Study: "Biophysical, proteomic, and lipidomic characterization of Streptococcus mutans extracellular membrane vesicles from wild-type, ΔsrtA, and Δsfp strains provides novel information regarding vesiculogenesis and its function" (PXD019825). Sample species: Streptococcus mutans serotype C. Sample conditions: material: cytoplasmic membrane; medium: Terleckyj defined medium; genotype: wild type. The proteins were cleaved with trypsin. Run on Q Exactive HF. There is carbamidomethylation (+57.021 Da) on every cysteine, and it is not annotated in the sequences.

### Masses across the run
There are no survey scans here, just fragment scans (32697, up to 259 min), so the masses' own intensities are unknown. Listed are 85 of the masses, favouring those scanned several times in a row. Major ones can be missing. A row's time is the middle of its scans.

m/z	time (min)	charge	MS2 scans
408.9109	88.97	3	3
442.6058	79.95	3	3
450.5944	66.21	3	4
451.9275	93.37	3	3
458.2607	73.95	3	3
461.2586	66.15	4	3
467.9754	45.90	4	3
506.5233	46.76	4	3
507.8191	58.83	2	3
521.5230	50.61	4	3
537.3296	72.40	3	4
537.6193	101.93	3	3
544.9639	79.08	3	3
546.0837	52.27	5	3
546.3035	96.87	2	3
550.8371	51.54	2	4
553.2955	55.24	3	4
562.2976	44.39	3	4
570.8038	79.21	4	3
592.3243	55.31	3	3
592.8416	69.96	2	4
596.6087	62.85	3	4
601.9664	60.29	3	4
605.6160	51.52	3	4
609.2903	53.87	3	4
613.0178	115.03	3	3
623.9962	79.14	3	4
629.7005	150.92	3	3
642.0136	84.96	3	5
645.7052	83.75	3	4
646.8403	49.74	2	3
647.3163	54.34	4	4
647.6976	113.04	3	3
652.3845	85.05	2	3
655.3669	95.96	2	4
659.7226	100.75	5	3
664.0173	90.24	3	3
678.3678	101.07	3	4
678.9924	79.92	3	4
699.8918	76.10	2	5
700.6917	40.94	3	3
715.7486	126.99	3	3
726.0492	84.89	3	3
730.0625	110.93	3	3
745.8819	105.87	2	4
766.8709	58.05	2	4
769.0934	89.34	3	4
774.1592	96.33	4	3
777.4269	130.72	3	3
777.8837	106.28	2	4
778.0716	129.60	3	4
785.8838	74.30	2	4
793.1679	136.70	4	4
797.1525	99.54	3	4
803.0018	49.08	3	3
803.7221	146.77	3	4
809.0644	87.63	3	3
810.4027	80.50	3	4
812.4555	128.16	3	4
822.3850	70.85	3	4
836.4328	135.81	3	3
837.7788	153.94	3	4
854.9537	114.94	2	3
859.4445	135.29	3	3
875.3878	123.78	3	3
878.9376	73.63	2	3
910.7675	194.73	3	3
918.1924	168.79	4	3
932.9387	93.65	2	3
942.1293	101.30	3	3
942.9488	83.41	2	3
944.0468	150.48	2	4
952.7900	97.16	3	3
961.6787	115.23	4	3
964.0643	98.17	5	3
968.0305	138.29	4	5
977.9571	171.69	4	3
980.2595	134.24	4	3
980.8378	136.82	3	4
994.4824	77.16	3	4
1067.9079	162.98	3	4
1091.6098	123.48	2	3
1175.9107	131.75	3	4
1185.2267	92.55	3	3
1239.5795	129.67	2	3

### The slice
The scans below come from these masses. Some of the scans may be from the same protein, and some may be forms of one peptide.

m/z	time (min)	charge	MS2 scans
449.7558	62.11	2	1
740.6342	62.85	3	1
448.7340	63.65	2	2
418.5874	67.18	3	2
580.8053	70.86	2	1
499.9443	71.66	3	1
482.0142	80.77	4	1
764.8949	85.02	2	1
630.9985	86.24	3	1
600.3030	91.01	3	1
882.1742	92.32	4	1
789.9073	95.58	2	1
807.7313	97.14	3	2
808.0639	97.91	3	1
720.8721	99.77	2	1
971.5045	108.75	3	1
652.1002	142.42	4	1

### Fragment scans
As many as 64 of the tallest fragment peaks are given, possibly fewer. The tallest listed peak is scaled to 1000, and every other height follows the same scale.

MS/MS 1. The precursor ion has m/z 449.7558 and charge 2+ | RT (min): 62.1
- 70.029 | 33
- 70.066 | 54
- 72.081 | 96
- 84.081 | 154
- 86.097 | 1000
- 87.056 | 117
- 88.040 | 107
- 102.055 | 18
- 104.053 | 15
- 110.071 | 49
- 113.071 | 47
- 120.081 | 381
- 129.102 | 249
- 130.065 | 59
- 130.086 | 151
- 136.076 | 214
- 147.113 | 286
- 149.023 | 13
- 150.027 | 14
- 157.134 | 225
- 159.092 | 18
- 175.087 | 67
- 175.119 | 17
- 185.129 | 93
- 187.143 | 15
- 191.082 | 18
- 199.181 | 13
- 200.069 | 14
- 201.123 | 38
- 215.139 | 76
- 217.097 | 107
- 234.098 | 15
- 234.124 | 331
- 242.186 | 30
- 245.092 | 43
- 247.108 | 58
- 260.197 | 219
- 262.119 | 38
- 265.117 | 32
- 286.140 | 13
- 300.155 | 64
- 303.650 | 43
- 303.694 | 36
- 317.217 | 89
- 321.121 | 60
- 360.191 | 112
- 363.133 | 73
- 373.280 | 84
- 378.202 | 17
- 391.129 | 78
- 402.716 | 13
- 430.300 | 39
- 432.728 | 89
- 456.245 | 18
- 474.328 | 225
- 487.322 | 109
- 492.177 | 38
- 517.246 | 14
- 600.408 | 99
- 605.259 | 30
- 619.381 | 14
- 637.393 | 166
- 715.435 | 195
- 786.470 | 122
Ranked matches: {"NFYTLLK": "confident, 99%"}
From: Rhamnosyltransferase (rgpB, Q8DUS3)
Peak labels:
- 70.029 | 33 (?)
- 70.066 | 54 (?)
- 72.081 | 96 (?)
- 84.081 | 154 (imm(K-NH3))
- 86.097 | 1000 (imm(L/I))
- 87.056 | 117 (a1)
- 88.040 | 107 (?)
- 102.055 | 18 (?)
- 104.053 | 15 (?)
- 110.071 | 49 (?)
- 113.071 | 47 (?)
- 120.081 | 381 (imm(F))
- 129.102 | 249 (y1-H2O)
- 130.065 | 59 (?)
- 130.086 | 151 (y1-NH3)
- 136.076 | 214 (imm(Y))
- 147.113 | 286 (y1)
- 149.023 | 13 (?)
- 150.027 | 14 (?)
- 157.134 | 225 (?)
- 159.092 | 18 (?)
- 175.087 | 67 (?)
- 175.119 | 17 (?)
- 185.129 | 93 (?)
- 187.143 | 15 (int TL-CO)
- 191.082 | 18 (?)
- 199.181 | 13 (?)
- 200.069 | 14 (?)
- 201.123 | 38 (?)
- 215.139 | 76 (int TL)
- 217.097 | 107 (?)
- 234.098 | 15 (?)
- 234.124 | 331 (a2)
- 242.186 | 30 (y2-H2O)
- 245.092 | 43 (b2-NH3)
- 247.108 | 58 (int YT-H2O)
- 260.197 | 219 (y2)
- 262.119 | 38 (b2)
- 265.117 | 32 (int YT)
- 286.140 | 13 (?)
- 300.155 | 64 (?)
- 303.650 | 43 (?)
- 303.694 | 36 (?)
- 317.217 | 89 (?)
- 321.121 | 60 (?)
- 360.191 | 112 (int YTL-H2O)
- 363.133 | 73 (?)
- 373.280 | 84 (y3)
- 378.202 | 17 (int YTL)
- 391.129 | 78 (?)
- 402.716 | 13 (?)
- 430.300 | 39 (?)
- 432.728 | 89 (?)
- 456.245 | 18 (?)
- 474.328 | 225 (y4)
- 487.322 | 109 (?)
- 492.177 | 38 (?)
- 517.246 | 14 (?)
- 600.408 | 99 (?)
- 605.259 | 30 (?)
- 619.381 | 14 (y5-H2O)
- 637.393 | 166 (y5)
- 715.435 | 195 (?)
- 786.470 | 122 (?)
Probably mixed in: LADLGLGLK (2+), giving 185.129 b2, 300.155 b3, 317.217 y3, 430.300 y4, 487.322 y5, 600.408 y6, 715.435 y7, 786.470 y8

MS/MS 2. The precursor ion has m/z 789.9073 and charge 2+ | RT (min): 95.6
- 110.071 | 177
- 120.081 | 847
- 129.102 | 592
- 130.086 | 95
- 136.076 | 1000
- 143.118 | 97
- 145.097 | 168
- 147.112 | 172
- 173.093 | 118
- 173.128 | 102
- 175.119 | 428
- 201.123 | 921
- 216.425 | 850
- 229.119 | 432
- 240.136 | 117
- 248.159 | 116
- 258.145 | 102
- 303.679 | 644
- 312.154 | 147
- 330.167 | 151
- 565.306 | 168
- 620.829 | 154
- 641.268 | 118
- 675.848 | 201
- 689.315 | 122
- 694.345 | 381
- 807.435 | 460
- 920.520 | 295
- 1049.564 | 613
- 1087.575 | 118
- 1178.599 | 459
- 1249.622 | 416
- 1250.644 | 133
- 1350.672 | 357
Ranked matches: {"DITAEELLEKFDR": "confident, 99%"}
From: NADPH-dependent glutamate synthase (Small subunit) (gltB, Q8CWY8)
Peak labels:
- 110.071 | 177 (?)
- 120.081 | 847 (imm(F))
- 129.102 | 592 (?)
- 130.086 | 95 (?)
- 136.076 | 1000 (?)
- 143.118 | 97 (?)
- 145.097 | 168 (int TA-CO)
- 147.112 | 172 (?)
- 173.093 | 118 (int TA)
- 173.128 | 102 (?)
- 175.119 | 428 (y1)
- 201.123 | 921 (a2)
- 216.425 | 850 (?)
- 229.119 | 432 (b2)
- 240.136 | 117 (int EK-H2O)
- 248.159 | 116 (?)
- 258.145 | 102 (int EK)
- 303.679 | 644 (?)
- 312.154 | 147 (b3-H2O)
- 330.167 | 151 (b3)
- 565.306 | 168 (y4)
- 620.829 | 154 (?)
- 641.268 | 118 (b6-H2O)
- 675.848 | 201 (y11++)
- 689.315 | 122 (?)
- 694.345 | 381 (y5)
- 807.435 | 460 (y6)
- 920.520 | 295 (y7)
- 1049.564 | 613 (y8)
- 1087.575 | 118 (?)
- 1178.599 | 459 (y9)
- 1249.622 | 416 (y10)
- 1250.644 | 133 (?)
- 1350.672 | 357 (y11)

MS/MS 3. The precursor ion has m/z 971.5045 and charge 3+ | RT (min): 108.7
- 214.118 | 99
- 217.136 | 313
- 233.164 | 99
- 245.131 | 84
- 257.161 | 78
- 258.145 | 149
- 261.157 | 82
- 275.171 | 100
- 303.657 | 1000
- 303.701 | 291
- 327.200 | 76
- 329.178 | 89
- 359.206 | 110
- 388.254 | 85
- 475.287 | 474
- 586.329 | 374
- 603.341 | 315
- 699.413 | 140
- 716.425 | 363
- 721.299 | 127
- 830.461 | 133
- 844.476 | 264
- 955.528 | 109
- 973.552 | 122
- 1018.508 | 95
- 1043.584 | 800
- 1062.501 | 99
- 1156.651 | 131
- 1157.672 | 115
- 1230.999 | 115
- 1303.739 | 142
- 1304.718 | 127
Ranked matches: {"MKVNILMSTYNGQEFIAQQIQSIQK": "confident, 99%"}
From: Rhamnosyltransferase (rgpB, Q8DUS3)
Peak labels:
- 214.118 | 99 (int VN)
- 217.136 | 313 (int LM-CO)
- 233.164 | 99 (int FI-CO)
- 245.131 | 84 (int LM)
- 257.161 | 78 (y2-H2O)
- 258.145 | 149 (y2-NH3)
- 261.157 | 82 (int FI)
- 275.171 | 100 (y2)
- 303.657 | 1000 (?)
- 303.701 | 291 (?)
- 327.200 | 76 (int VNI)
- 329.178 | 89 (int IQS)
- 359.206 | 110 (b3)
- 388.254 | 85 (y3)
- 475.287 | 474 (y4)
- 586.329 | 374 (b5)
- 603.341 | 315 (y5)
- 699.413 | 140 (b6)
- 716.425 | 363 (y6)
- 721.299 | 127 (?)
- 830.461 | 133 (b7)
- 844.476 | 264 (y7)
- 955.528 | 109 (y8-NH3)
- 973.552 | 122 (?)
- 1018.508 | 95 (?)
- 1043.584 | 800 (y9)
- 1062.501 | 99 (?)
- 1156.651 | 131 (y10)
- 1157.672 | 115 (?)
- 1230.999 | 115 (?)
- 1303.739 | 142 (y11)
- 1304.718 | 127 (?)

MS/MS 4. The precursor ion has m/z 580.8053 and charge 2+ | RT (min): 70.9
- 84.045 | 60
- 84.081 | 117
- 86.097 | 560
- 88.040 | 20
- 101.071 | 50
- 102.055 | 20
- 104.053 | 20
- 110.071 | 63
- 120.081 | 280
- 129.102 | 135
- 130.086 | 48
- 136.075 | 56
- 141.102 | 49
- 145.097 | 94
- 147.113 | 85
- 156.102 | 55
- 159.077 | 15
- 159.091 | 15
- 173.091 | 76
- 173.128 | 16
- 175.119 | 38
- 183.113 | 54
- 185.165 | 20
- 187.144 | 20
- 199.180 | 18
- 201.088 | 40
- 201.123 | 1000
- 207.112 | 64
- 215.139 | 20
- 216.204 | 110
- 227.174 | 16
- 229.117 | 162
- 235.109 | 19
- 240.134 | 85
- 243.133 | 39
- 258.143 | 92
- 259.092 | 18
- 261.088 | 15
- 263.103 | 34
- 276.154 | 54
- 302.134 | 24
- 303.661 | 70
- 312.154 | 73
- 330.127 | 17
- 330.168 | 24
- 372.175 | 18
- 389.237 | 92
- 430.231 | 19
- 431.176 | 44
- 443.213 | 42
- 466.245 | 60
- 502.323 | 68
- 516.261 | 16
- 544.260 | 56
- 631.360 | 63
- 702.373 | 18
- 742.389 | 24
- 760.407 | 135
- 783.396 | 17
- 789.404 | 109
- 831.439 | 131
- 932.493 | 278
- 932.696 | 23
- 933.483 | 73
Against scan 2, the neutral mass is about 418.20 Da lighter. Shared peaks include that scan's b2 and b3. Shifted by that mass: that scan's y6 to 389.237 (y3 here), y7 to 502.323 (y4 here), y8 to 631.360 (y5 here), y9 to 760.407 (y6 here).
Ranked matches: {"DITAEELLEK": "confident, 99%"}
From: NADPH-dependent glutamate synthase (Small subunit) (gltB, Q8CWY8)
Peak labels:
- 84.045 | 60 (imm(E-H2O))
- 84.081 | 117 (imm(K-NH3))
- 86.097 | 560 (imm(L/I))
- 88.040 | 20 (a1)
- 101.071 | 50 (?)
- 102.055 | 20 (imm(E))
- 104.053 | 20 (?)
- 110.071 | 63 (?)
- 120.081 | 280 (?)
- 129.102 | 135 (y1-H2O)
- 130.086 | 48 (y1-NH3)
- 136.075 | 56 (?)
- 141.102 | 49 (?)
- 145.097 | 94 (int TA-CO)
- 147.113 | 85 (y1)
- 156.102 | 55 (?)
- 159.077 | 15 (?)
- 159.091 | 15 (?)
- 173.091 | 76 (int TA)
- 173.128 | 16 (?)
- 175.119 | 38 (?)
- 183.113 | 54 (?)
- 185.165 | 20 (?)
- 187.144 | 20 (int IT-CO)
- 199.180 | 18 (int LL-CO)
- 201.088 | 40 (int AE)
- 201.123 | 1000 (a2)
- 207.112 | 64 (?)
- 215.139 | 20 (int IT)
- 216.204 | 110 (?)
- 227.174 | 16 (int LL)
- 229.117 | 162 (b2)
- 235.109 | 19 (?)
- 240.134 | 85 (?)
- 243.133 | 39 (int EL)
- 258.143 | 92 (y2-H2O)
- 259.092 | 18 (int EE)
- 261.088 | 15 (?)
- 263.103 | 34 (?)
- 276.154 | 54 (y2)
- 302.134 | 24 (int TAE)
- 303.661 | 70 (?)
- 312.154 | 73 (b3-H2O)
- 330.127 | 17 (int AEE)
- 330.168 | 24 (b3)
- 372.175 | 18 (int EEL)
- 389.237 | 92 (y3)
- 430.231 | 19 (?)
- 431.176 | 44 (int TAEE)
- 443.213 | 42 (int AEEL)
- 466.245 | 60 (?)
- 502.323 | 68 (y4)
- 516.261 | 16 (?)
- 544.260 | 56 (?)
- 631.360 | 63 (y5)
- 702.373 | 18 (?)
- 742.389 | 24 (y6-H2O)
- 760.407 | 135 (y6)
- 783.396 | 17 (?)
- 789.404 | 109 (?)
- 831.439 | 131 (y7)
- 932.493 | 278 (y8)
- 932.696 | 23 (?)
- 933.483 | 73 (?)

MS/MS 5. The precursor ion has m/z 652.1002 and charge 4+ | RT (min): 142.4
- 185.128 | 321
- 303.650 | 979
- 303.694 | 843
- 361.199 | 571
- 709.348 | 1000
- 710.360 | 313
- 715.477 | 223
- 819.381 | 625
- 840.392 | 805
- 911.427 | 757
Ranked matches: {"AIEGTEEVIKADLVLLAMGFTGAEK": "tentative, 60%"}
From: NADPH-dependent glutamate synthase (Small subunit) (gltB, Q8CWY8), if the peptide is right
Peak labels:
- 185.128 | 321 (b2)
- 303.650 | 979 (?)
- 303.694 | 843 (?)
- 361.199 | 571 (?)
- 709.348 | 1000 (y7)
- 710.360 | 313 (?)
- 715.477 | 223 (?)
- 819.381 | 625 (?)
- 840.392 | 805 (y8)
- 911.427 | 757 (y9)

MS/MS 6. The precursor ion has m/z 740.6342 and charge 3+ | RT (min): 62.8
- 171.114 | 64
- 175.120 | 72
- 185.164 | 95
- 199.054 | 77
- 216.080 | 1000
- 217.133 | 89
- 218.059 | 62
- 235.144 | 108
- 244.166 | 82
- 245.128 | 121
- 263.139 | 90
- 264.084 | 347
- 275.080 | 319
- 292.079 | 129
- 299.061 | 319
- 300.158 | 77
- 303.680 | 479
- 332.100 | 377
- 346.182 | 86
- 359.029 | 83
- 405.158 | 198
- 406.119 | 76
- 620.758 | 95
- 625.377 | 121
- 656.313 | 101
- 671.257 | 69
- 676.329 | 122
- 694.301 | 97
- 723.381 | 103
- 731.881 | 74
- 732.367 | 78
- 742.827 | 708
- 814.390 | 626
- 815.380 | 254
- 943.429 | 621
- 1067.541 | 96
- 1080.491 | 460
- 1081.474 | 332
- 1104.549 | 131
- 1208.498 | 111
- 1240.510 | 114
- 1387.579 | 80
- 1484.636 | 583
Ranked matches: {"CMNCGIPFCHEGTFYGGGR": "confident, 99%"}
From: NADPH-dependent glutamate synthase (Small subunit) (gltB, Q8CWY8)
Peak labels:
- 171.114 | 64 (int GI)
- 175.120 | 72 (y1)
- 185.164 | 95 (?)
- 199.054 | 77 (?)
- 216.080 | 1000 (?)
- 217.133 | 89 (int PF-CO)
- 218.059 | 62 (int CG)
- 235.144 | 108 (?)
- 244.166 | 82 (?)
- 245.128 | 121 (int PF)
- 263.139 | 90 (?)
- 264.084 | 347 (a2)
- 275.080 | 319 (int NC)
- 292.079 | 129 (b2)
- 299.061 | 319 (?)
- 300.158 | 77 (?)
- 303.680 | 479 (?)
- 332.100 | 377 (int NCG)
- 346.182 | 86 (y4)
- 359.029 | 83 (?)
- 405.158 | 198 (int PFC)
- 406.119 | 76 (b3)
- 620.758 | 95 (y11++)
- 625.377 | 121 (?)
- 656.313 | 101 (y6)
- 671.257 | 69 (int PFCHE)
- 676.329 | 122 (?)
- 694.301 | 97 (y12++)
- 723.381 | 103 (?)
- 731.881 | 74 (?)
- 732.367 | 78 (?)
- 742.827 | 708 (y13++)
- 814.390 | 626 (y8)
- 815.380 | 254 (?)
- 943.429 | 621 (y9)
- 1067.541 | 96 (?)
- 1080.491 | 460 (y10)
- 1081.474 | 332 (?)
- 1104.549 | 131 (?)
- 1208.498 | 111 (?)
- 1240.510 | 114 (y11)
- 1387.579 | 80 (y12)
- 1484.636 | 583 (y13)

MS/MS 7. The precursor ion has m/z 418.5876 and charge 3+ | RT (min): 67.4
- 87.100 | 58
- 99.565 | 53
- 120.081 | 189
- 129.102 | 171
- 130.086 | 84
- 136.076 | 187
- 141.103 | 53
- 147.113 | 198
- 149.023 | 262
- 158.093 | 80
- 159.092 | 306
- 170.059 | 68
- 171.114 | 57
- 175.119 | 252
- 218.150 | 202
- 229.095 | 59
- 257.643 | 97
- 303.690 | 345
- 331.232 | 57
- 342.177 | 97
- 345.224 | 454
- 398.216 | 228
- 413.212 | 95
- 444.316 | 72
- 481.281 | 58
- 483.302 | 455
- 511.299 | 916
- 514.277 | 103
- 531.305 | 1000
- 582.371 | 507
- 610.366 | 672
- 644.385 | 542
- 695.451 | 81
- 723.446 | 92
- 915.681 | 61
Ranked matches: {"RGPSLVIWGIR": "confident, 99%"}
From: NADPH-dependent glutamate synthase (Small subunit) (gltB, Q8CWY8)
Peak labels:
- 87.100 | 58 (?)
- 99.565 | 53 (?)
- 120.081 | 189 (?)
- 129.102 | 171 (?)
- 130.086 | 84 (?)
- 136.076 | 187 (?)
- 141.103 | 53 (?)
- 147.113 | 198 (?)
- 149.023 | 262 (?)
- 158.093 | 80 (y1-NH3)
- 159.092 | 306 (imm(W))
- 170.059 | 68 (?)
- 171.114 | 57 (int GI)
- 175.119 | 252 (y1)
- 218.150 | 202 (?)
- 229.095 | 59 (?)
- 257.643 | 97 (y4-NH3++)
- 303.690 | 345 (?)
- 331.232 | 57 (?)
- 342.177 | 97 (?)
- 345.224 | 454 (y3)
- 398.216 | 228 (b4)
- 413.212 | 95 (?)
- 444.316 | 72 (?)
- 481.281 | 58 (?)
- 483.302 | 455 (a5)
- 511.299 | 916 (b5)
- 514.277 | 103 (y4-NH3)
- 531.305 | 1000 (y4)
- 582.371 | 507 (a6)
- 610.366 | 672 (b6)
- 644.385 | 542 (y5)
- 695.451 | 81 (a7)
- 723.446 | 92 (b7)
- 915.681 | 61 (?)

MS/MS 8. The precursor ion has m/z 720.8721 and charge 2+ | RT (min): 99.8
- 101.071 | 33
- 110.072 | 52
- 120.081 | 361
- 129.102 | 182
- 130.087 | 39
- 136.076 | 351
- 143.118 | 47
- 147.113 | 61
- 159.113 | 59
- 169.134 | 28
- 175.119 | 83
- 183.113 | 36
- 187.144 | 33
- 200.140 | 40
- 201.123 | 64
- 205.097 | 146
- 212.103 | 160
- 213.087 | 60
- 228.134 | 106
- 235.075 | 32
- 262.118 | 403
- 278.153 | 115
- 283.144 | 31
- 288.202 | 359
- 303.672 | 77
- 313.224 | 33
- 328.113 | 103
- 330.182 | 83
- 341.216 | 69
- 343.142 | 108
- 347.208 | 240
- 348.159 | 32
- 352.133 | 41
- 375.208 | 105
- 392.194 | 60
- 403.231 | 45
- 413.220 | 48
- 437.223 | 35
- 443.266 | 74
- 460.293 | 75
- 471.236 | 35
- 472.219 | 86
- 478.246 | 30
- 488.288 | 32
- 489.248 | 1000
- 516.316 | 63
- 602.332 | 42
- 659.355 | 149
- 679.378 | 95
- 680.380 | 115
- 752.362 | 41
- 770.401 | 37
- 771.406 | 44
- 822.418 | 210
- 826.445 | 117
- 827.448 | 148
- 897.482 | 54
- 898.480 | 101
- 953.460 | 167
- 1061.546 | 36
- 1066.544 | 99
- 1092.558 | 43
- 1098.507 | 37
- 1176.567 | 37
Ranked matches: {"FGGLLMYGIPNMK": "confident, 99%"}
From: NADPH-dependent glutamate synthase (Small subunit) (gltB, Q8CWY8)
Peak labels:
- 101.071 | 33 (?)
- 110.072 | 52 (?)
- 120.081 | 361 (imm(F))
- 129.102 | 182 (y1-H2O)
- 130.087 | 39 (y1-NH3)
- 136.076 | 351 (imm(Y))
- 143.118 | 47 (?)
- 147.113 | 61 (y1)
- 159.113 | 59 (?)
- 169.134 | 28 (?)
- 175.119 | 83 (?)
- 183.113 | 36 (?)
- 187.144 | 33 (?)
- 200.140 | 40 (?)
- 201.123 | 64 (?)
- 205.097 | 146 (b2)
- 212.103 | 160 (int PN)
- 213.087 | 60 (?)
- 228.134 | 106 (int GGL)
- 235.075 | 32 (?)
- 262.118 | 403 (b3)
- 278.153 | 115 (y2)
- 283.144 | 31 (?)
- 288.202 | 359 (?)
- 303.672 | 77 (?)
- 313.224 | 33 (?)
- 328.113 | 103 (?)
- 330.182 | 83 (y6++)
- 341.216 | 69 (int GGLL)
- 343.142 | 108 (int PNM)
- 347.208 | 240 (a4)
- 348.159 | 32 (?)
- 352.133 | 41 (int MYG)
- 375.208 | 105 (b4)
- 392.194 | 60 (y3)
- 403.231 | 45 (?)
- 413.220 | 48 (?)
- 437.223 | 35 (?)
- 443.266 | 74 (?)
- 460.293 | 75 (a5)
- 471.236 | 35 (y4-H2O)
- 472.219 | 86 (y4-NH3)
- 478.246 | 30 (?)
- 488.288 | 32 (b5)
- 489.248 | 1000 (y4)
- 516.316 | 63 (?)
- 602.332 | 42 (y5)
- 659.355 | 149 (y6)
- 679.378 | 95 (?)
- 680.380 | 115 (?)
- 752.362 | 41 (?)
- 770.401 | 37 (?)
- 771.406 | 44 (?)
- 822.418 | 210 (y7)
- 826.445 | 117 (?)
- 827.448 | 148 (?)
- 897.482 | 54 (?)
- 898.480 | 101 (?)
- 953.460 | 167 (y8)
- 1061.546 | 36 (?)
- 1066.544 | 99 (y9)
- 1092.558 | 43 (?)
- 1098.507 | 37 (?)
- 1176.567 | 37 (?)

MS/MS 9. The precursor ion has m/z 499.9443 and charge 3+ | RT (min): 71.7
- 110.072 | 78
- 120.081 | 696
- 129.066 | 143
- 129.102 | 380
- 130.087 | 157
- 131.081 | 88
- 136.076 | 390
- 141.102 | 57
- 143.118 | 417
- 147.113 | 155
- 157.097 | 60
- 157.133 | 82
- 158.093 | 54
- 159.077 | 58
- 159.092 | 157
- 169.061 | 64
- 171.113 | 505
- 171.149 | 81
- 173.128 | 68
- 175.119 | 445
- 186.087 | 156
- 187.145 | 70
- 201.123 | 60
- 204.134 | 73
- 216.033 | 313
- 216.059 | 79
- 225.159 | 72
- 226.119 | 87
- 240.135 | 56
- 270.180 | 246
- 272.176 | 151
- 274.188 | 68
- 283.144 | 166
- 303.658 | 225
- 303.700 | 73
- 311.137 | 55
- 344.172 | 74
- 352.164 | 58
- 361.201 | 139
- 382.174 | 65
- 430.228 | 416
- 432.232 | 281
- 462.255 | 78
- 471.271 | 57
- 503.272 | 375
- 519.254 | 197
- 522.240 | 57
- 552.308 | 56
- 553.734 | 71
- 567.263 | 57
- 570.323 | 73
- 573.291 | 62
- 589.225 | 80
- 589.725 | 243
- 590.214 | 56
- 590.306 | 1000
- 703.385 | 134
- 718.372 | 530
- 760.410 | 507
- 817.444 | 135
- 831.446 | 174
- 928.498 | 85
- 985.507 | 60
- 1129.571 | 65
Ranked matches: {"VAVVGSGPAGLSAAWR": "confident, 99%"}
From: NADPH-dependent glutamate synthase (Small subunit) (gltB, Q8CWY8)
Peak labels:
- 110.072 | 78 (?)
- 120.081 | 696 (?)
- 129.066 | 143 (int AG)
- 129.102 | 380 (int VG-CO)
- 130.087 | 157 (?)
- 131.081 | 88 (int SA-CO)
- 136.076 | 390 (?)
- 141.102 | 57 (?)
- 143.118 | 417 (a2)
- 147.113 | 155 (?)
- 157.097 | 60 (int VG)
- 157.133 | 82 (?)
- 158.093 | 54 (y1-NH3)
- 159.077 | 58 (int SA)
- 159.092 | 157 (imm(W))
- 169.061 | 64 (?)
- 171.113 | 505 (b2)
- 171.149 | 81 (?)
- 173.128 | 68 (int LS-CO)
- 175.119 | 445 (y1)
- 186.087 | 156 (?)
- 187.145 | 70 (?)
- 201.123 | 60 (int LS)
- 204.134 | 73 (?)
- 216.033 | 313 (?)
- 216.059 | 79 (?)
- 225.159 | 72 (?)
- 226.119 | 87 (int GPA)
- 240.135 | 56 (?)
- 270.180 | 246 (b3)
- 272.176 | 151 (?)
- 274.188 | 68 (?)
- 283.144 | 166 (?)
- 303.658 | 225 (?)
- 303.700 | 73 (?)
- 311.137 | 55 (?)
- 344.172 | 74 (y2-NH3)
- 352.164 | 58 (?)
- 361.201 | 139 (y2)
- 382.174 | 65 (?)
- 430.228 | 416 (?)
- 432.232 | 281 (y3)
- 462.255 | 78 (?)
- 471.271 | 57 (?)
- 503.272 | 375 (y4)
- 519.254 | 197 (?)
- 522.240 | 57 (?)
- 552.308 | 56 (b7-H2O)
- 553.734 | 71 (?)
- 567.263 | 57 (?)
- 570.323 | 73 (b7)
- 573.291 | 62 (?)
- 589.225 | 80 (?)
- 589.725 | 243 (?)
- 590.214 | 56 (?)
- 590.306 | 1000 (y5)
- 703.385 | 134 (y6)
- 718.372 | 530 (?)
- 760.410 | 507 (y7)
- 817.444 | 135 (?)
- 831.446 | 174 (y8)
- 928.498 | 85 (y9)
- 985.507 | 60 (?)
- 1129.571 | 65 (y12)

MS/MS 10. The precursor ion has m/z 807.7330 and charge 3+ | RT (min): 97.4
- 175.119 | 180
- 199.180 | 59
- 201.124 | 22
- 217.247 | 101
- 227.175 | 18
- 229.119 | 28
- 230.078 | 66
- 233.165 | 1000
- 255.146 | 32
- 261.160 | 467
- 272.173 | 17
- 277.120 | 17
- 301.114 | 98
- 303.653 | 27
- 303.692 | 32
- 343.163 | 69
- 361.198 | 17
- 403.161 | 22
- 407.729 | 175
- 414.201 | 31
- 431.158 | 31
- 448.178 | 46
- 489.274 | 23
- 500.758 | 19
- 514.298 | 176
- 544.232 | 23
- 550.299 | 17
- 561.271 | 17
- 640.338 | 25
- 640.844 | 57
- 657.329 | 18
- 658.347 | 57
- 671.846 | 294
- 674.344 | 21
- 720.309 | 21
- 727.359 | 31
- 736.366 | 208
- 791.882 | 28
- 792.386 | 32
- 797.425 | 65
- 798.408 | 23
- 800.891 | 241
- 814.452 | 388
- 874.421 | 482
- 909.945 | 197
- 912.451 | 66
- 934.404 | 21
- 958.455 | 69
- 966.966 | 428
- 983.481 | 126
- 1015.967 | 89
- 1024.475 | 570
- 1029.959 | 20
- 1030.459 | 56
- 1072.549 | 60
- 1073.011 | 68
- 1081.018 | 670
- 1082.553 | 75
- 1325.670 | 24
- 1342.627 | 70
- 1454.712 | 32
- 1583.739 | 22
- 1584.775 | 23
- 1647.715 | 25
Ranked matches: {"FIIDNAFEEGWVADSGRPIER": "confident, 99%"}
From: NADPH-dependent glutamate synthase (Small subunit) (gltB, Q8CWY8)
Peak labels:
- 175.119 | 180 (y1)
- 199.180 | 59 (int II-CO)
- 201.124 | 22 (int ID-CO)
- 217.247 | 101 (?)
- 227.175 | 18 (int II)
- 229.119 | 28 (int ID)
- 230.078 | 66 (int DN)
- 233.165 | 1000 (a2)
- 255.146 | 32 (?)
- 261.160 | 467 (b2)
- 272.173 | 17 (?)
- 277.120 | 17 (int FE)
- 301.114 | 98 (int DNA)
- 303.653 | 27 (?)
- 303.692 | 32 (?)
- 343.163 | 69 (int IDN)
- 361.198 | 17 (?)
- 403.161 | 22 (?)
- 407.729 | 175 (y7++)
- 414.201 | 31 (int IDNA)
- 431.158 | 31 (?)
- 448.178 | 46 (?)
- 489.274 | 23 (b4)
- 500.758 | 19 (y9++)
- 514.298 | 176 (y4)
- 544.232 | 23 (?)
- 550.299 | 17 (y10++)
- 561.271 | 17 (?)
- 640.338 | 25 (?)
- 640.844 | 57 (?)
- 657.329 | 18 (b6-NH3)
- 658.347 | 57 (?)
- 671.846 | 294 (y12++)
- 674.344 | 21 (b6)
- 720.309 | 21 (?)
- 727.359 | 31 (y13-H2O++)
- 736.366 | 208 (y13++)
- 791.882 | 28 (y14-H2O++)
- 792.386 | 32 (y14-NH3++)
- 797.425 | 65 (y7-NH3)
- 798.408 | 23 (?)
- 800.891 | 241 (y14++)
- 814.452 | 388 (y7)
- 874.421 | 482 (y15++)
- 909.945 | 197 (y16++)
- 912.451 | 66 (y8-NH3)
- 934.404 | 21 (?)
- 958.455 | 69 (y17-NH3++)
- 966.966 | 428 (y17++)
- 983.481 | 126 (y9-NH3)
- 1015.967 | 89 (y18-NH3++)
- 1024.475 | 570 (y18++)
- 1029.959 | 20 (?)
- 1030.459 | 56 (?)
- 1072.549 | 60 (?)
- 1073.011 | 68 (?)
- 1081.018 | 670 (y19++)
- 1082.553 | 75 (y10-NH3)
- 1325.670 | 24 (y12-NH3)
- 1342.627 | 70 (?)
- 1454.712 | 32 (y13-NH3)
- 1583.739 | 22 (y14-NH3)
- 1584.775 | 23 (?)
- 1647.715 | 25 (?)

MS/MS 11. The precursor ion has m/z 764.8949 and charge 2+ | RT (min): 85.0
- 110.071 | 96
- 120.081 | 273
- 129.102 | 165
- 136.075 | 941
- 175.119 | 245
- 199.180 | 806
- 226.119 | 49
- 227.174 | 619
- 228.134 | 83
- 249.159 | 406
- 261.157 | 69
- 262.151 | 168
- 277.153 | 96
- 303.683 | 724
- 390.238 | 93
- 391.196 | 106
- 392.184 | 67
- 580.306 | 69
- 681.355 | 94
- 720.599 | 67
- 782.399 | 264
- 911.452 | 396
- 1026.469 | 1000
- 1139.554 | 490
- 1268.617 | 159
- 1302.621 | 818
Ranked matches: {"LIYLDETTELYR": "confident, 99%"}
From: Rhamnosyltransferase (rgpB, Q8DUS3)
Peak labels:
- 110.071 | 96 (?)
- 120.081 | 273 (?)
- 129.102 | 165 (?)
- 136.075 | 941 (imm(Y))
- 175.119 | 245 (y1)
- 199.180 | 806 (a2)
- 226.119 | 49 (?)
- 227.174 | 619 (b2)
- 228.134 | 83 (?)
- 249.159 | 406 (int IY-CO)
- 261.157 | 69 (?)
- 262.151 | 168 (?)
- 277.153 | 96 (int IY)
- 303.683 | 724 (?)
- 390.238 | 93 (b3)
- 391.196 | 106 (?)
- 392.184 | 67 (?)
- 580.306 | 69 (y4)
- 681.355 | 94 (y5)
- 720.599 | 67 (?)
- 782.399 | 264 (y6)
- 911.452 | 396 (y7)
- 1026.469 | 1000 (y8)
- 1139.554 | 490 (y9)
- 1268.617 | 159 (?)
- 1302.621 | 818 (y10)

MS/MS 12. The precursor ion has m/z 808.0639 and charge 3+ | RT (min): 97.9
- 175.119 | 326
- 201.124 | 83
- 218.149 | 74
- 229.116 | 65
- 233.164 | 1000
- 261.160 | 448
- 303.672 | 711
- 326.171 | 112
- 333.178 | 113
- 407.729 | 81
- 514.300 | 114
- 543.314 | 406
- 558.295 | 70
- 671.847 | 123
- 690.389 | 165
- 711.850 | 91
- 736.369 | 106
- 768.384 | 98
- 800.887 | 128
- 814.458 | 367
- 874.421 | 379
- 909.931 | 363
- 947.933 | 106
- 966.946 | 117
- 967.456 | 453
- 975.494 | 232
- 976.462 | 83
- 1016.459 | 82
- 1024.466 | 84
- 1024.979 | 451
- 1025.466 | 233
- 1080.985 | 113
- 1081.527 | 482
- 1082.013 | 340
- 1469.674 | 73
Relative to scan 10, the neutral mass is about 0.99 Da heavier. The peaks in common include that scan's y4, y7, y7++, y12++, y13++, y14++, y15++ and y16++. Moved by the same mass, divided by the ion's charge: scan 10's y17++ to 967.456, y18++ to 1024.979, y19++ to 1081.527.
Ranked matches: {"FIIDN(+0.98)AFEEGWVADSGRPIER": "confident, 99%"}
From: NADPH-dependent glutamate synthase (Small subunit) (gltB, Q8CWY8)
Peak labels:
- 175.119 | 326 (y1)
- 201.124 | 83 (int ID-CO)
- 218.149 | 74 (?)
- 229.116 | 65 (int ID)
- 233.164 | 1000 (a2)
- 261.160 | 448 (b2)
- 303.672 | 711 (?)
- 326.171 | 112 (?)
- 333.178 | 113 (?)
- 407.729 | 81 (y7++)
- 514.300 | 114 (y4)
- 543.314 | 406 (?)
- 558.295 | 70 (?)
- 671.847 | 123 (y12++)
- 690.389 | 165 (?)
- 711.850 | 91 (?)
- 736.369 | 106 (y13++)
- 768.384 | 98 (?)
- 800.887 | 128 (y14++)
- 814.458 | 367 (y7)
- 874.421 | 379 (y15++)
- 909.931 | 363 (y16++)
- 947.933 | 106 (?)
- 966.946 | 117 (?)
- 967.456 | 453 (y17++)
- 975.494 | 232 (?)
- 976.462 | 83 (?)
- 1016.459 | 82 (y18-NH3++)
- 1024.466 | 84 (?)
- 1024.979 | 451 (y18++)
- 1025.466 | 233 (?)
- 1080.985 | 113 (?)
- 1081.527 | 482 (y19++)
- 1082.013 | 340 (?)
- 1469.674 | 73 (?)

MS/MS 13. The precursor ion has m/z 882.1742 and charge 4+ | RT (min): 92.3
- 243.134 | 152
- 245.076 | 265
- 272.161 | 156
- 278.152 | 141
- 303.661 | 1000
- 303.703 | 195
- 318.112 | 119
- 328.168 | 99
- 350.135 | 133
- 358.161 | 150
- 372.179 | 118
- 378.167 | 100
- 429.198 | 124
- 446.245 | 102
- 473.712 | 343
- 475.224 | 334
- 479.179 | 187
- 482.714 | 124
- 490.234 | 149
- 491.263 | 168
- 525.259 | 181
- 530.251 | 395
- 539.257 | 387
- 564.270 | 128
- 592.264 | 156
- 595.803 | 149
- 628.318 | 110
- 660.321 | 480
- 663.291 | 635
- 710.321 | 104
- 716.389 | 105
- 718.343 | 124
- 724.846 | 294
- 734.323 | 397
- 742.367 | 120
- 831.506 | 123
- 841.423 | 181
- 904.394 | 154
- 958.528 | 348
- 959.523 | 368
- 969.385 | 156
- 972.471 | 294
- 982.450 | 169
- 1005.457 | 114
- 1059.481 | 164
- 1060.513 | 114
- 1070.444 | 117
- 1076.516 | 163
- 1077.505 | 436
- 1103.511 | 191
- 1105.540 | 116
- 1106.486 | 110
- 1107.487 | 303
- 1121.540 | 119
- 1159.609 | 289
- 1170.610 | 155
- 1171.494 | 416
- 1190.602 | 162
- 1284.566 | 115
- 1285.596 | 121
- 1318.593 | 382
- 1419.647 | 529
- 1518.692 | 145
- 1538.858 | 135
Ranked matches: {"TQSHHANTSLLEELTENTVTGGTMMVNHCLAK with an M+1 precursor": "fairly confident, 90%"}
From: Rhamnosyltransferase (rgpB, Q8DUS3)
Peak labels:
- 243.134 | 152 (?)
- 245.076 | 265 (?)
- 272.161 | 156 (?)
- 278.152 | 141 (?)
- 303.661 | 1000 (?)
- 303.703 | 195 (?)
- 318.112 | 119 (?)
- 328.168 | 99 (?)
- 350.135 | 133 (?)
- 358.161 | 150 (?)
- 372.179 | 118 (?)
- 378.167 | 100 (?)
- 429.198 | 124 (?)
- 446.245 | 102 (?)
- 473.712 | 343 (b9-H2O++)
- 475.224 | 334 (?)
- 479.179 | 187 (?)
- 482.714 | 124 (b9++)
- 490.234 | 149 (?)
- 491.263 | 168 (y4)
- 525.259 | 181 (?)
- 530.251 | 395 (b10-H2O++)
- 539.257 | 387 (b10++)
- 564.270 | 128 (?)
- 592.264 | 156 (?)
- 595.803 | 149 (b11++)
- 628.318 | 110 (y5)
- 660.321 | 480 (b12++)
- 663.291 | 635 (?)
- 710.321 | 104 (y13++)
- 716.389 | 105 (?)
- 718.343 | 124 (?)
- 724.846 | 294 (b13++)
- 734.323 | 397 (?)
- 742.367 | 120 (y6)
- 831.506 | 123 (?)
- 841.423 | 181 (y7)
- 904.394 | 154 (?)
- 958.528 | 348 (?)
- 959.523 | 368 (?)
- 969.385 | 156 (?)
- 972.471 | 294 (y8)
- 982.450 | 169 (y18++)
- 1005.457 | 114 (?)
- 1059.481 | 164 (b10-H2O)
- 1060.513 | 114 (?)
- 1070.444 | 117 (?)
- 1076.516 | 163 (?)
- 1077.505 | 436 (b10)
- 1103.511 | 191 (y9)
- 1105.540 | 116 (?)
- 1106.486 | 110 (?)
- 1107.487 | 303 (?)
- 1121.540 | 119 (?)
- 1159.609 | 289 (?)
- 1170.610 | 155 (?)
- 1171.494 | 416 (?)
- 1190.602 | 162 (b11)
- 1284.566 | 115 (?)
- 1285.596 | 121 (?)
- 1318.593 | 382 (y12)
- 1419.647 | 529 (y13)
- 1518.692 | 145 (?)
- 1538.858 | 135 (?)

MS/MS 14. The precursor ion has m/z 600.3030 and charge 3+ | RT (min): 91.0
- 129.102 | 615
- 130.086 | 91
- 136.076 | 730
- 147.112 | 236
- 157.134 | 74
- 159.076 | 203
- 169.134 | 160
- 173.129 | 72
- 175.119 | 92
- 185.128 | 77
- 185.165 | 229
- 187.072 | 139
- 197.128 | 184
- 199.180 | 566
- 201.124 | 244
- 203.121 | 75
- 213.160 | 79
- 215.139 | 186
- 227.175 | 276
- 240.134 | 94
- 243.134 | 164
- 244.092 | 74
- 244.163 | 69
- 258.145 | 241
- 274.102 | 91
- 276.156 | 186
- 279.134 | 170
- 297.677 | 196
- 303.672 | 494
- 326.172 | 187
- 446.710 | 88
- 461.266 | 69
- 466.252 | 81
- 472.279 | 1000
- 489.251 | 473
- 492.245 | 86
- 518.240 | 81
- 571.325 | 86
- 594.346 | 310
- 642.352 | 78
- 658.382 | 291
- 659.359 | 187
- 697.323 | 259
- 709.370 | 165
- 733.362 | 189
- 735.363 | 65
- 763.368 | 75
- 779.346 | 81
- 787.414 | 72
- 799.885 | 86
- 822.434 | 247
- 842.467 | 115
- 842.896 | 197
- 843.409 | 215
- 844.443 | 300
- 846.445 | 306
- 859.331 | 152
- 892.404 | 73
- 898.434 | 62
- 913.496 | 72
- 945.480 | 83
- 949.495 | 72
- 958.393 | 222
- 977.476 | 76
Against scan 8, this peptide measures about 358.16 Da heavier. The peaks in common include that scan's y1, y4, y6 and y7. Shifted by that mass: scan 8's b4 to 733.362 (b7 here), b5 to 846.445 (b8 here).
Ranked matches: {"SDRFGGLLMYGIPNMK": "fairly confident, 90%"}
From: NADPH-dependent glutamate synthase (Small subunit) (gltB, Q8CWY8)
Peak labels:
- 129.102 | 615 (y1-H2O)
- 130.086 | 91 (y1-NH3)
- 136.076 | 730 (imm(Y))
- 147.112 | 236 (y1)
- 157.134 | 74 (?)
- 159.076 | 203 (?)
- 169.134 | 160 (?)
- 173.129 | 72 (?)
- 175.119 | 92 (?)
- 185.128 | 77 (?)
- 185.165 | 229 (?)
- 187.072 | 139 (?)
- 197.128 | 184 (?)
- 199.180 | 566 (?)
- 201.124 | 244 (?)
- 203.121 | 75 (?)
- 213.160 | 79 (?)
- 215.139 | 186 (?)
- 227.175 | 276 (?)
- 240.134 | 94 (?)
- 243.134 | 164 (?)
- 244.092 | 74 (?)
- 244.163 | 69 (?)
- 258.145 | 241 (?)
- 274.102 | 91 (?)
- 276.156 | 186 (?)
- 279.134 | 170 (?)
- 297.677 | 196 (?)
- 303.672 | 494 (?)
- 326.172 | 187 (?)
- 446.710 | 88 (?)
- 461.266 | 69 (?)
- 466.252 | 81 (?)
- 472.279 | 1000 (?)
- 489.251 | 473 (y4)
- 492.245 | 86 (?)
- 518.240 | 81 (?)
- 571.325 | 86 (?)
- 594.346 | 310 (?)
- 642.352 | 78 (?)
- 658.382 | 291 (?)
- 659.359 | 187 (y6)
- 697.323 | 259 (?)
- 709.370 | 165 (?)
- 733.362 | 189 (b7)
- 735.363 | 65 (?)
- 763.368 | 75 (?)
- 779.346 | 81 (?)
- 787.414 | 72 (?)
- 799.885 | 86 (?)
- 822.434 | 247 (y7)
- 842.467 | 115 (?)
- 842.896 | 197 (?)
- 843.409 | 215 (?)
- 844.443 | 300 (?)
- 846.445 | 306 (b8)
- 859.331 | 152 (?)
- 892.404 | 73 (?)
- 898.434 | 62 (?)
- 913.496 | 72 (?)
- 945.480 | 83 (?)
- 949.495 | 72 (a9)
- 958.393 | 222 (?)
- 977.476 | 76 (b9)

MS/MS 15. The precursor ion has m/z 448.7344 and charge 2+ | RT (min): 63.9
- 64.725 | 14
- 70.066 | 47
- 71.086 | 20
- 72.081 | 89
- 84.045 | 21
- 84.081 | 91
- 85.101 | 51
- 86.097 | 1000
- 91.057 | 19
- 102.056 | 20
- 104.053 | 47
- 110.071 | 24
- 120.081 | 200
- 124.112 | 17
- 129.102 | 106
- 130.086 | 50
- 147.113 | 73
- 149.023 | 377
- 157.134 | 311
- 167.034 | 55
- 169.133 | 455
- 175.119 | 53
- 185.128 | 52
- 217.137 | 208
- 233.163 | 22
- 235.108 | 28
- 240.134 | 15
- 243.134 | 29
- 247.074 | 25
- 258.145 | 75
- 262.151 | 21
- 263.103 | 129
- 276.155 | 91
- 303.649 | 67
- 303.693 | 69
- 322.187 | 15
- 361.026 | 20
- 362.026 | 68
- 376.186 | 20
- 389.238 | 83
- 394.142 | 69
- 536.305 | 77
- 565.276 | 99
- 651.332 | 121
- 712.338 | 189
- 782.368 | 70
Ranked matches: {"LMDFLEK with an M+1 precursor": "fairly confident, 90%", "ALFDQFR": "doubtful, 5%"}
The evidence is split between these peptides.
From: CRISPR-associated endonuclease Cas9 (cas9, Q8DTE3)
Peak labels (top candidate):
- 64.725 | 14 (?)
- 70.066 | 47 (?)
- 71.086 | 20 (?)
- 72.081 | 89 (?)
- 84.045 | 21 (imm(E-H2O))
- 84.081 | 91 (imm(K-NH3))
- 85.101 | 51 (?)
- 86.097 | 1000 (imm(L/I))
- 91.057 | 19 (?)
- 102.056 | 20 (imm(E))
- 104.053 | 47 (imm(M))
- 110.071 | 24 (?)
- 120.081 | 200 (imm(F))
- 124.112 | 17 (?)
- 129.102 | 106 (y1-H2O)
- 130.086 | 50 (y1-NH3)
- 147.113 | 73 (y1)
- 149.023 | 377 (?)
- 157.134 | 311 (?)
- 167.034 | 55 (?)
- 169.133 | 455 (?)
- 175.119 | 53 (?)
- 185.128 | 52 (?)
- 217.137 | 208 (a2)
- 233.163 | 22 (?)
- 235.108 | 28 (int DF-CO)
- 240.134 | 15 (?)
- 243.134 | 29 (int LE)
- 247.074 | 25 (int MD)
- 258.145 | 75 (y2-H2O)
- 262.151 | 21 (?)
- 263.103 | 129 (int DF)
- 276.155 | 91 (y2)
- 303.649 | 67 (?)
- 303.693 | 69 (?)
- 322.187 | 15 (?)
- 361.026 | 20 (?)
- 362.026 | 68 (?)
- 376.186 | 20 (int DFL)
- 389.238 | 83 (y3)
- 394.142 | 69 (int MDF)
- 536.305 | 77 (y4)
- 565.276 | 99 (?)
- 651.332 | 121 (y5)
- 712.338 | 189 (?)
- 782.368 | 70 (y6)

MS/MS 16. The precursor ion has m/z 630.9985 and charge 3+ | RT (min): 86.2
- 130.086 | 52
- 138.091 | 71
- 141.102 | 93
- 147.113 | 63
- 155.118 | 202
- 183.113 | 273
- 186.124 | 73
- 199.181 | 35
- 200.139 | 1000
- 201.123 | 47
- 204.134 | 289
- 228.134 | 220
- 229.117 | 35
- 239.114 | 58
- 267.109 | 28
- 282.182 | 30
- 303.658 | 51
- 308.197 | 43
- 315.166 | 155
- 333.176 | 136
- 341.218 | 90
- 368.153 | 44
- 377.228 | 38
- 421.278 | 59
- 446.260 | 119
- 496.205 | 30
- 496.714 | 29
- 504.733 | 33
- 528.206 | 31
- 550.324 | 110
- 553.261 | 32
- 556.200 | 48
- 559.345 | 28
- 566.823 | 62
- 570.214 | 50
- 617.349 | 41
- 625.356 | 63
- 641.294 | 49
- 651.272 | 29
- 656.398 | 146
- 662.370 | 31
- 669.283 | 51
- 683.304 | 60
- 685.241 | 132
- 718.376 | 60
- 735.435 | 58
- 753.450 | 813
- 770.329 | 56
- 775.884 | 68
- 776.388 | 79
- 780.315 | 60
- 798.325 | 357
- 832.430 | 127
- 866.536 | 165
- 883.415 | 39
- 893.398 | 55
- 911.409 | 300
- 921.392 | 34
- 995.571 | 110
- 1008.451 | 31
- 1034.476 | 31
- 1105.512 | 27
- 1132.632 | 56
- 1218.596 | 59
Ranked matches: {"NLLDSDTHELPPLLEGK": "confident, 99%"}
From: NADPH-dependent glutamate synthase (Small subunit) (gltB, Q8CWY8)
Peak labels:
- 130.086 | 52 (y1-NH3)
- 138.091 | 71 (?)
- 141.102 | 93 (?)
- 147.113 | 63 (y1)
- 155.118 | 202 (?)
- 183.113 | 273 (?)
- 186.124 | 73 (y2-H2O)
- 199.181 | 35 (?)
- 200.139 | 1000 (a2)
- 201.123 | 47 (int LD-CO)
- 204.134 | 289 (y2)
- 228.134 | 220 (b2)
- 229.117 | 35 (int LD)
- 239.114 | 58 (int TH)
- 267.109 | 28 (int HE)
- 282.182 | 30 (?)
- 303.658 | 51 (?)
- 308.197 | 43 (int LPP)
- 315.166 | 155 (y3-H2O)
- 333.176 | 136 (y3)
- 341.218 | 90 (b3)
- 368.153 | 44 (int THE)
- 377.228 | 38 (y7++)
- 421.278 | 59 (int LPPL)
- 446.260 | 119 (y4)
- 496.205 | 30 (?)
- 496.714 | 29 (?)
- 504.733 | 33 (?)
- 528.206 | 31 (?)
- 550.324 | 110 (int PPLLE)
- 553.261 | 32 (?)
- 556.200 | 48 (?)
- 559.345 | 28 (y5)
- 566.823 | 62 (y10++)
- 570.214 | 50 (?)
- 617.349 | 41 (y11++)
- 625.356 | 63 (?)
- 641.294 | 49 (?)
- 651.272 | 29 (?)
- 656.398 | 146 (y6)
- 662.370 | 31 (?)
- 669.283 | 51 (?)
- 683.304 | 60 (?)
- 685.241 | 132 (?)
- 718.376 | 60 (y13++)
- 735.435 | 58 (y7-H2O)
- 753.450 | 813 (y7)
- 770.329 | 56 (?)
- 775.884 | 68 (y14++)
- 776.388 | 79 (y14++ iso1)
- 780.315 | 60 (?)
- 798.325 | 357 (?)
- 832.430 | 127 (y15++)
- 866.536 | 165 (y8)
- 883.415 | 39 (?)
- 893.398 | 55 (?)
- 911.409 | 300 (?)
- 921.392 | 34 (?)
- 995.571 | 110 (y9)
- 1008.451 | 31 (?)
- 1034.476 | 31 (?)
- 1105.512 | 27 (?)
- 1132.632 | 56 (y10)
- 1218.596 | 59 (?)

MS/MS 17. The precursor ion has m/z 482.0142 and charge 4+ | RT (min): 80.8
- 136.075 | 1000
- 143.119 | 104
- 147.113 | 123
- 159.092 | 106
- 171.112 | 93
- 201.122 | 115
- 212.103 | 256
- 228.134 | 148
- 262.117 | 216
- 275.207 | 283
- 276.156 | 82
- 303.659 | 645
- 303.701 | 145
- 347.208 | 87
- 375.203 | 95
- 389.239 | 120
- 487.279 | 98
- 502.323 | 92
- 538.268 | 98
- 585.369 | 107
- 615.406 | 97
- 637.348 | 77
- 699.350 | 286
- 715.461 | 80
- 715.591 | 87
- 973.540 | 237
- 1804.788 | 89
Relative to scan 8, this peptide measures about 484.30 Da heavier. Shared peaks include that scan's b3, b4 and y1. Moved by the same mass: that scan's y4 to 973.540 (y8 here).
Ranked matches: {"FGGLLMYGIPNMKLDKK": "fairly confident, 90%"}
From: NADPH-dependent glutamate synthase (Small subunit) (gltB, Q8CWY8)
Peak labels:
- 136.075 | 1000 (imm(Y))
- 143.119 | 104 (int GL-CO)
- 147.113 | 123 (y1)
- 159.092 | 106 (?)
- 171.112 | 93 (int GL)
- 201.122 | 115 (?)
- 212.103 | 256 (int PN)
- 228.134 | 148 (int GGL)
- 262.117 | 216 (b3)
- 275.207 | 283 (y2)
- 276.156 | 82 (?)
- 303.659 | 645 (?)
- 303.701 | 145 (?)
- 347.208 | 87 (a4)
- 375.203 | 95 (b4)
- 389.239 | 120 (?)
- 487.279 | 98 (y8++)
- 502.323 | 92 (?)
- 538.268 | 98 (?)
- 585.369 | 107 (?)
- 615.406 | 97 (?)
- 637.348 | 77 (?)
- 699.350 | 286 (int PNMKLD)
- 715.461 | 80 (?)
- 715.591 | 87 (?)
- 973.540 | 237 (y8)
- 1804.788 | 89 (?)

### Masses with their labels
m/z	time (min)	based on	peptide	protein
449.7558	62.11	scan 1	NFYTLLK	rgpB
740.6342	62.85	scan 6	CMNCGIPFCHEGTFYGGGR	gltB
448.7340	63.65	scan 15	LMDFLEK with an M+1 precursor	cas9
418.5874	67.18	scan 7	RGPSLVIWGIR	gltB
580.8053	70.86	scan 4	DITAEELLEK	gltB
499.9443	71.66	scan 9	VAVVGSGPAGLSAAWR	gltB
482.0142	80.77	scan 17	FGGLLMYGIPNMKLDKK	gltB
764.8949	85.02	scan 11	LIYLDETTELYR	rgpB
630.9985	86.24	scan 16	NLLDSDTHELPPLLEGK	gltB
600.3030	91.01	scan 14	SDRFGGLLMYGIPNMK	gltB
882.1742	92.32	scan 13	TQSHHANTSLLEELTENTVTGGTMMVNHCLAK with an M+1 precursor	rgpB
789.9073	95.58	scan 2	DITAEELLEKFDR	gltB
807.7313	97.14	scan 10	FIIDNAFEEGWVADSGRPIER	gltB
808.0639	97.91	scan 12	FIIDN(+0.98)AFEEGWVADSGRPIER	gltB
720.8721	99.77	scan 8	FGGLLMYGIPNMK	gltB
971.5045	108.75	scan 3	MKVNILMSTYNGQEFIAQQIQSIQK	rgpB
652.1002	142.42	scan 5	AIEGTEEVIKADLVLLAMGFTGAEK (uncertain)	gltB, if the peptide is right

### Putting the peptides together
- Scans 1, 3, 11 and 13: 4 peptides of Rhamnosyltransferase (rgpB, Q8DUS3). These scans cover residues 1-25, 74-80, 140-171 and 197-208 of its 311 residues.
- Scans 2, 4, 6, 7, 8, 9, 10, 12, 14, 16 and 17: 10 peptides of NADPH-dependent glutamate synthase (Small subunit) (gltB, Q8CWY8). These scans cover residues 46-64, 133-153, 158-173, 187-206, 231-243, 279-295 and 449-459 of its 478 residues. Scan 5 may belong here too.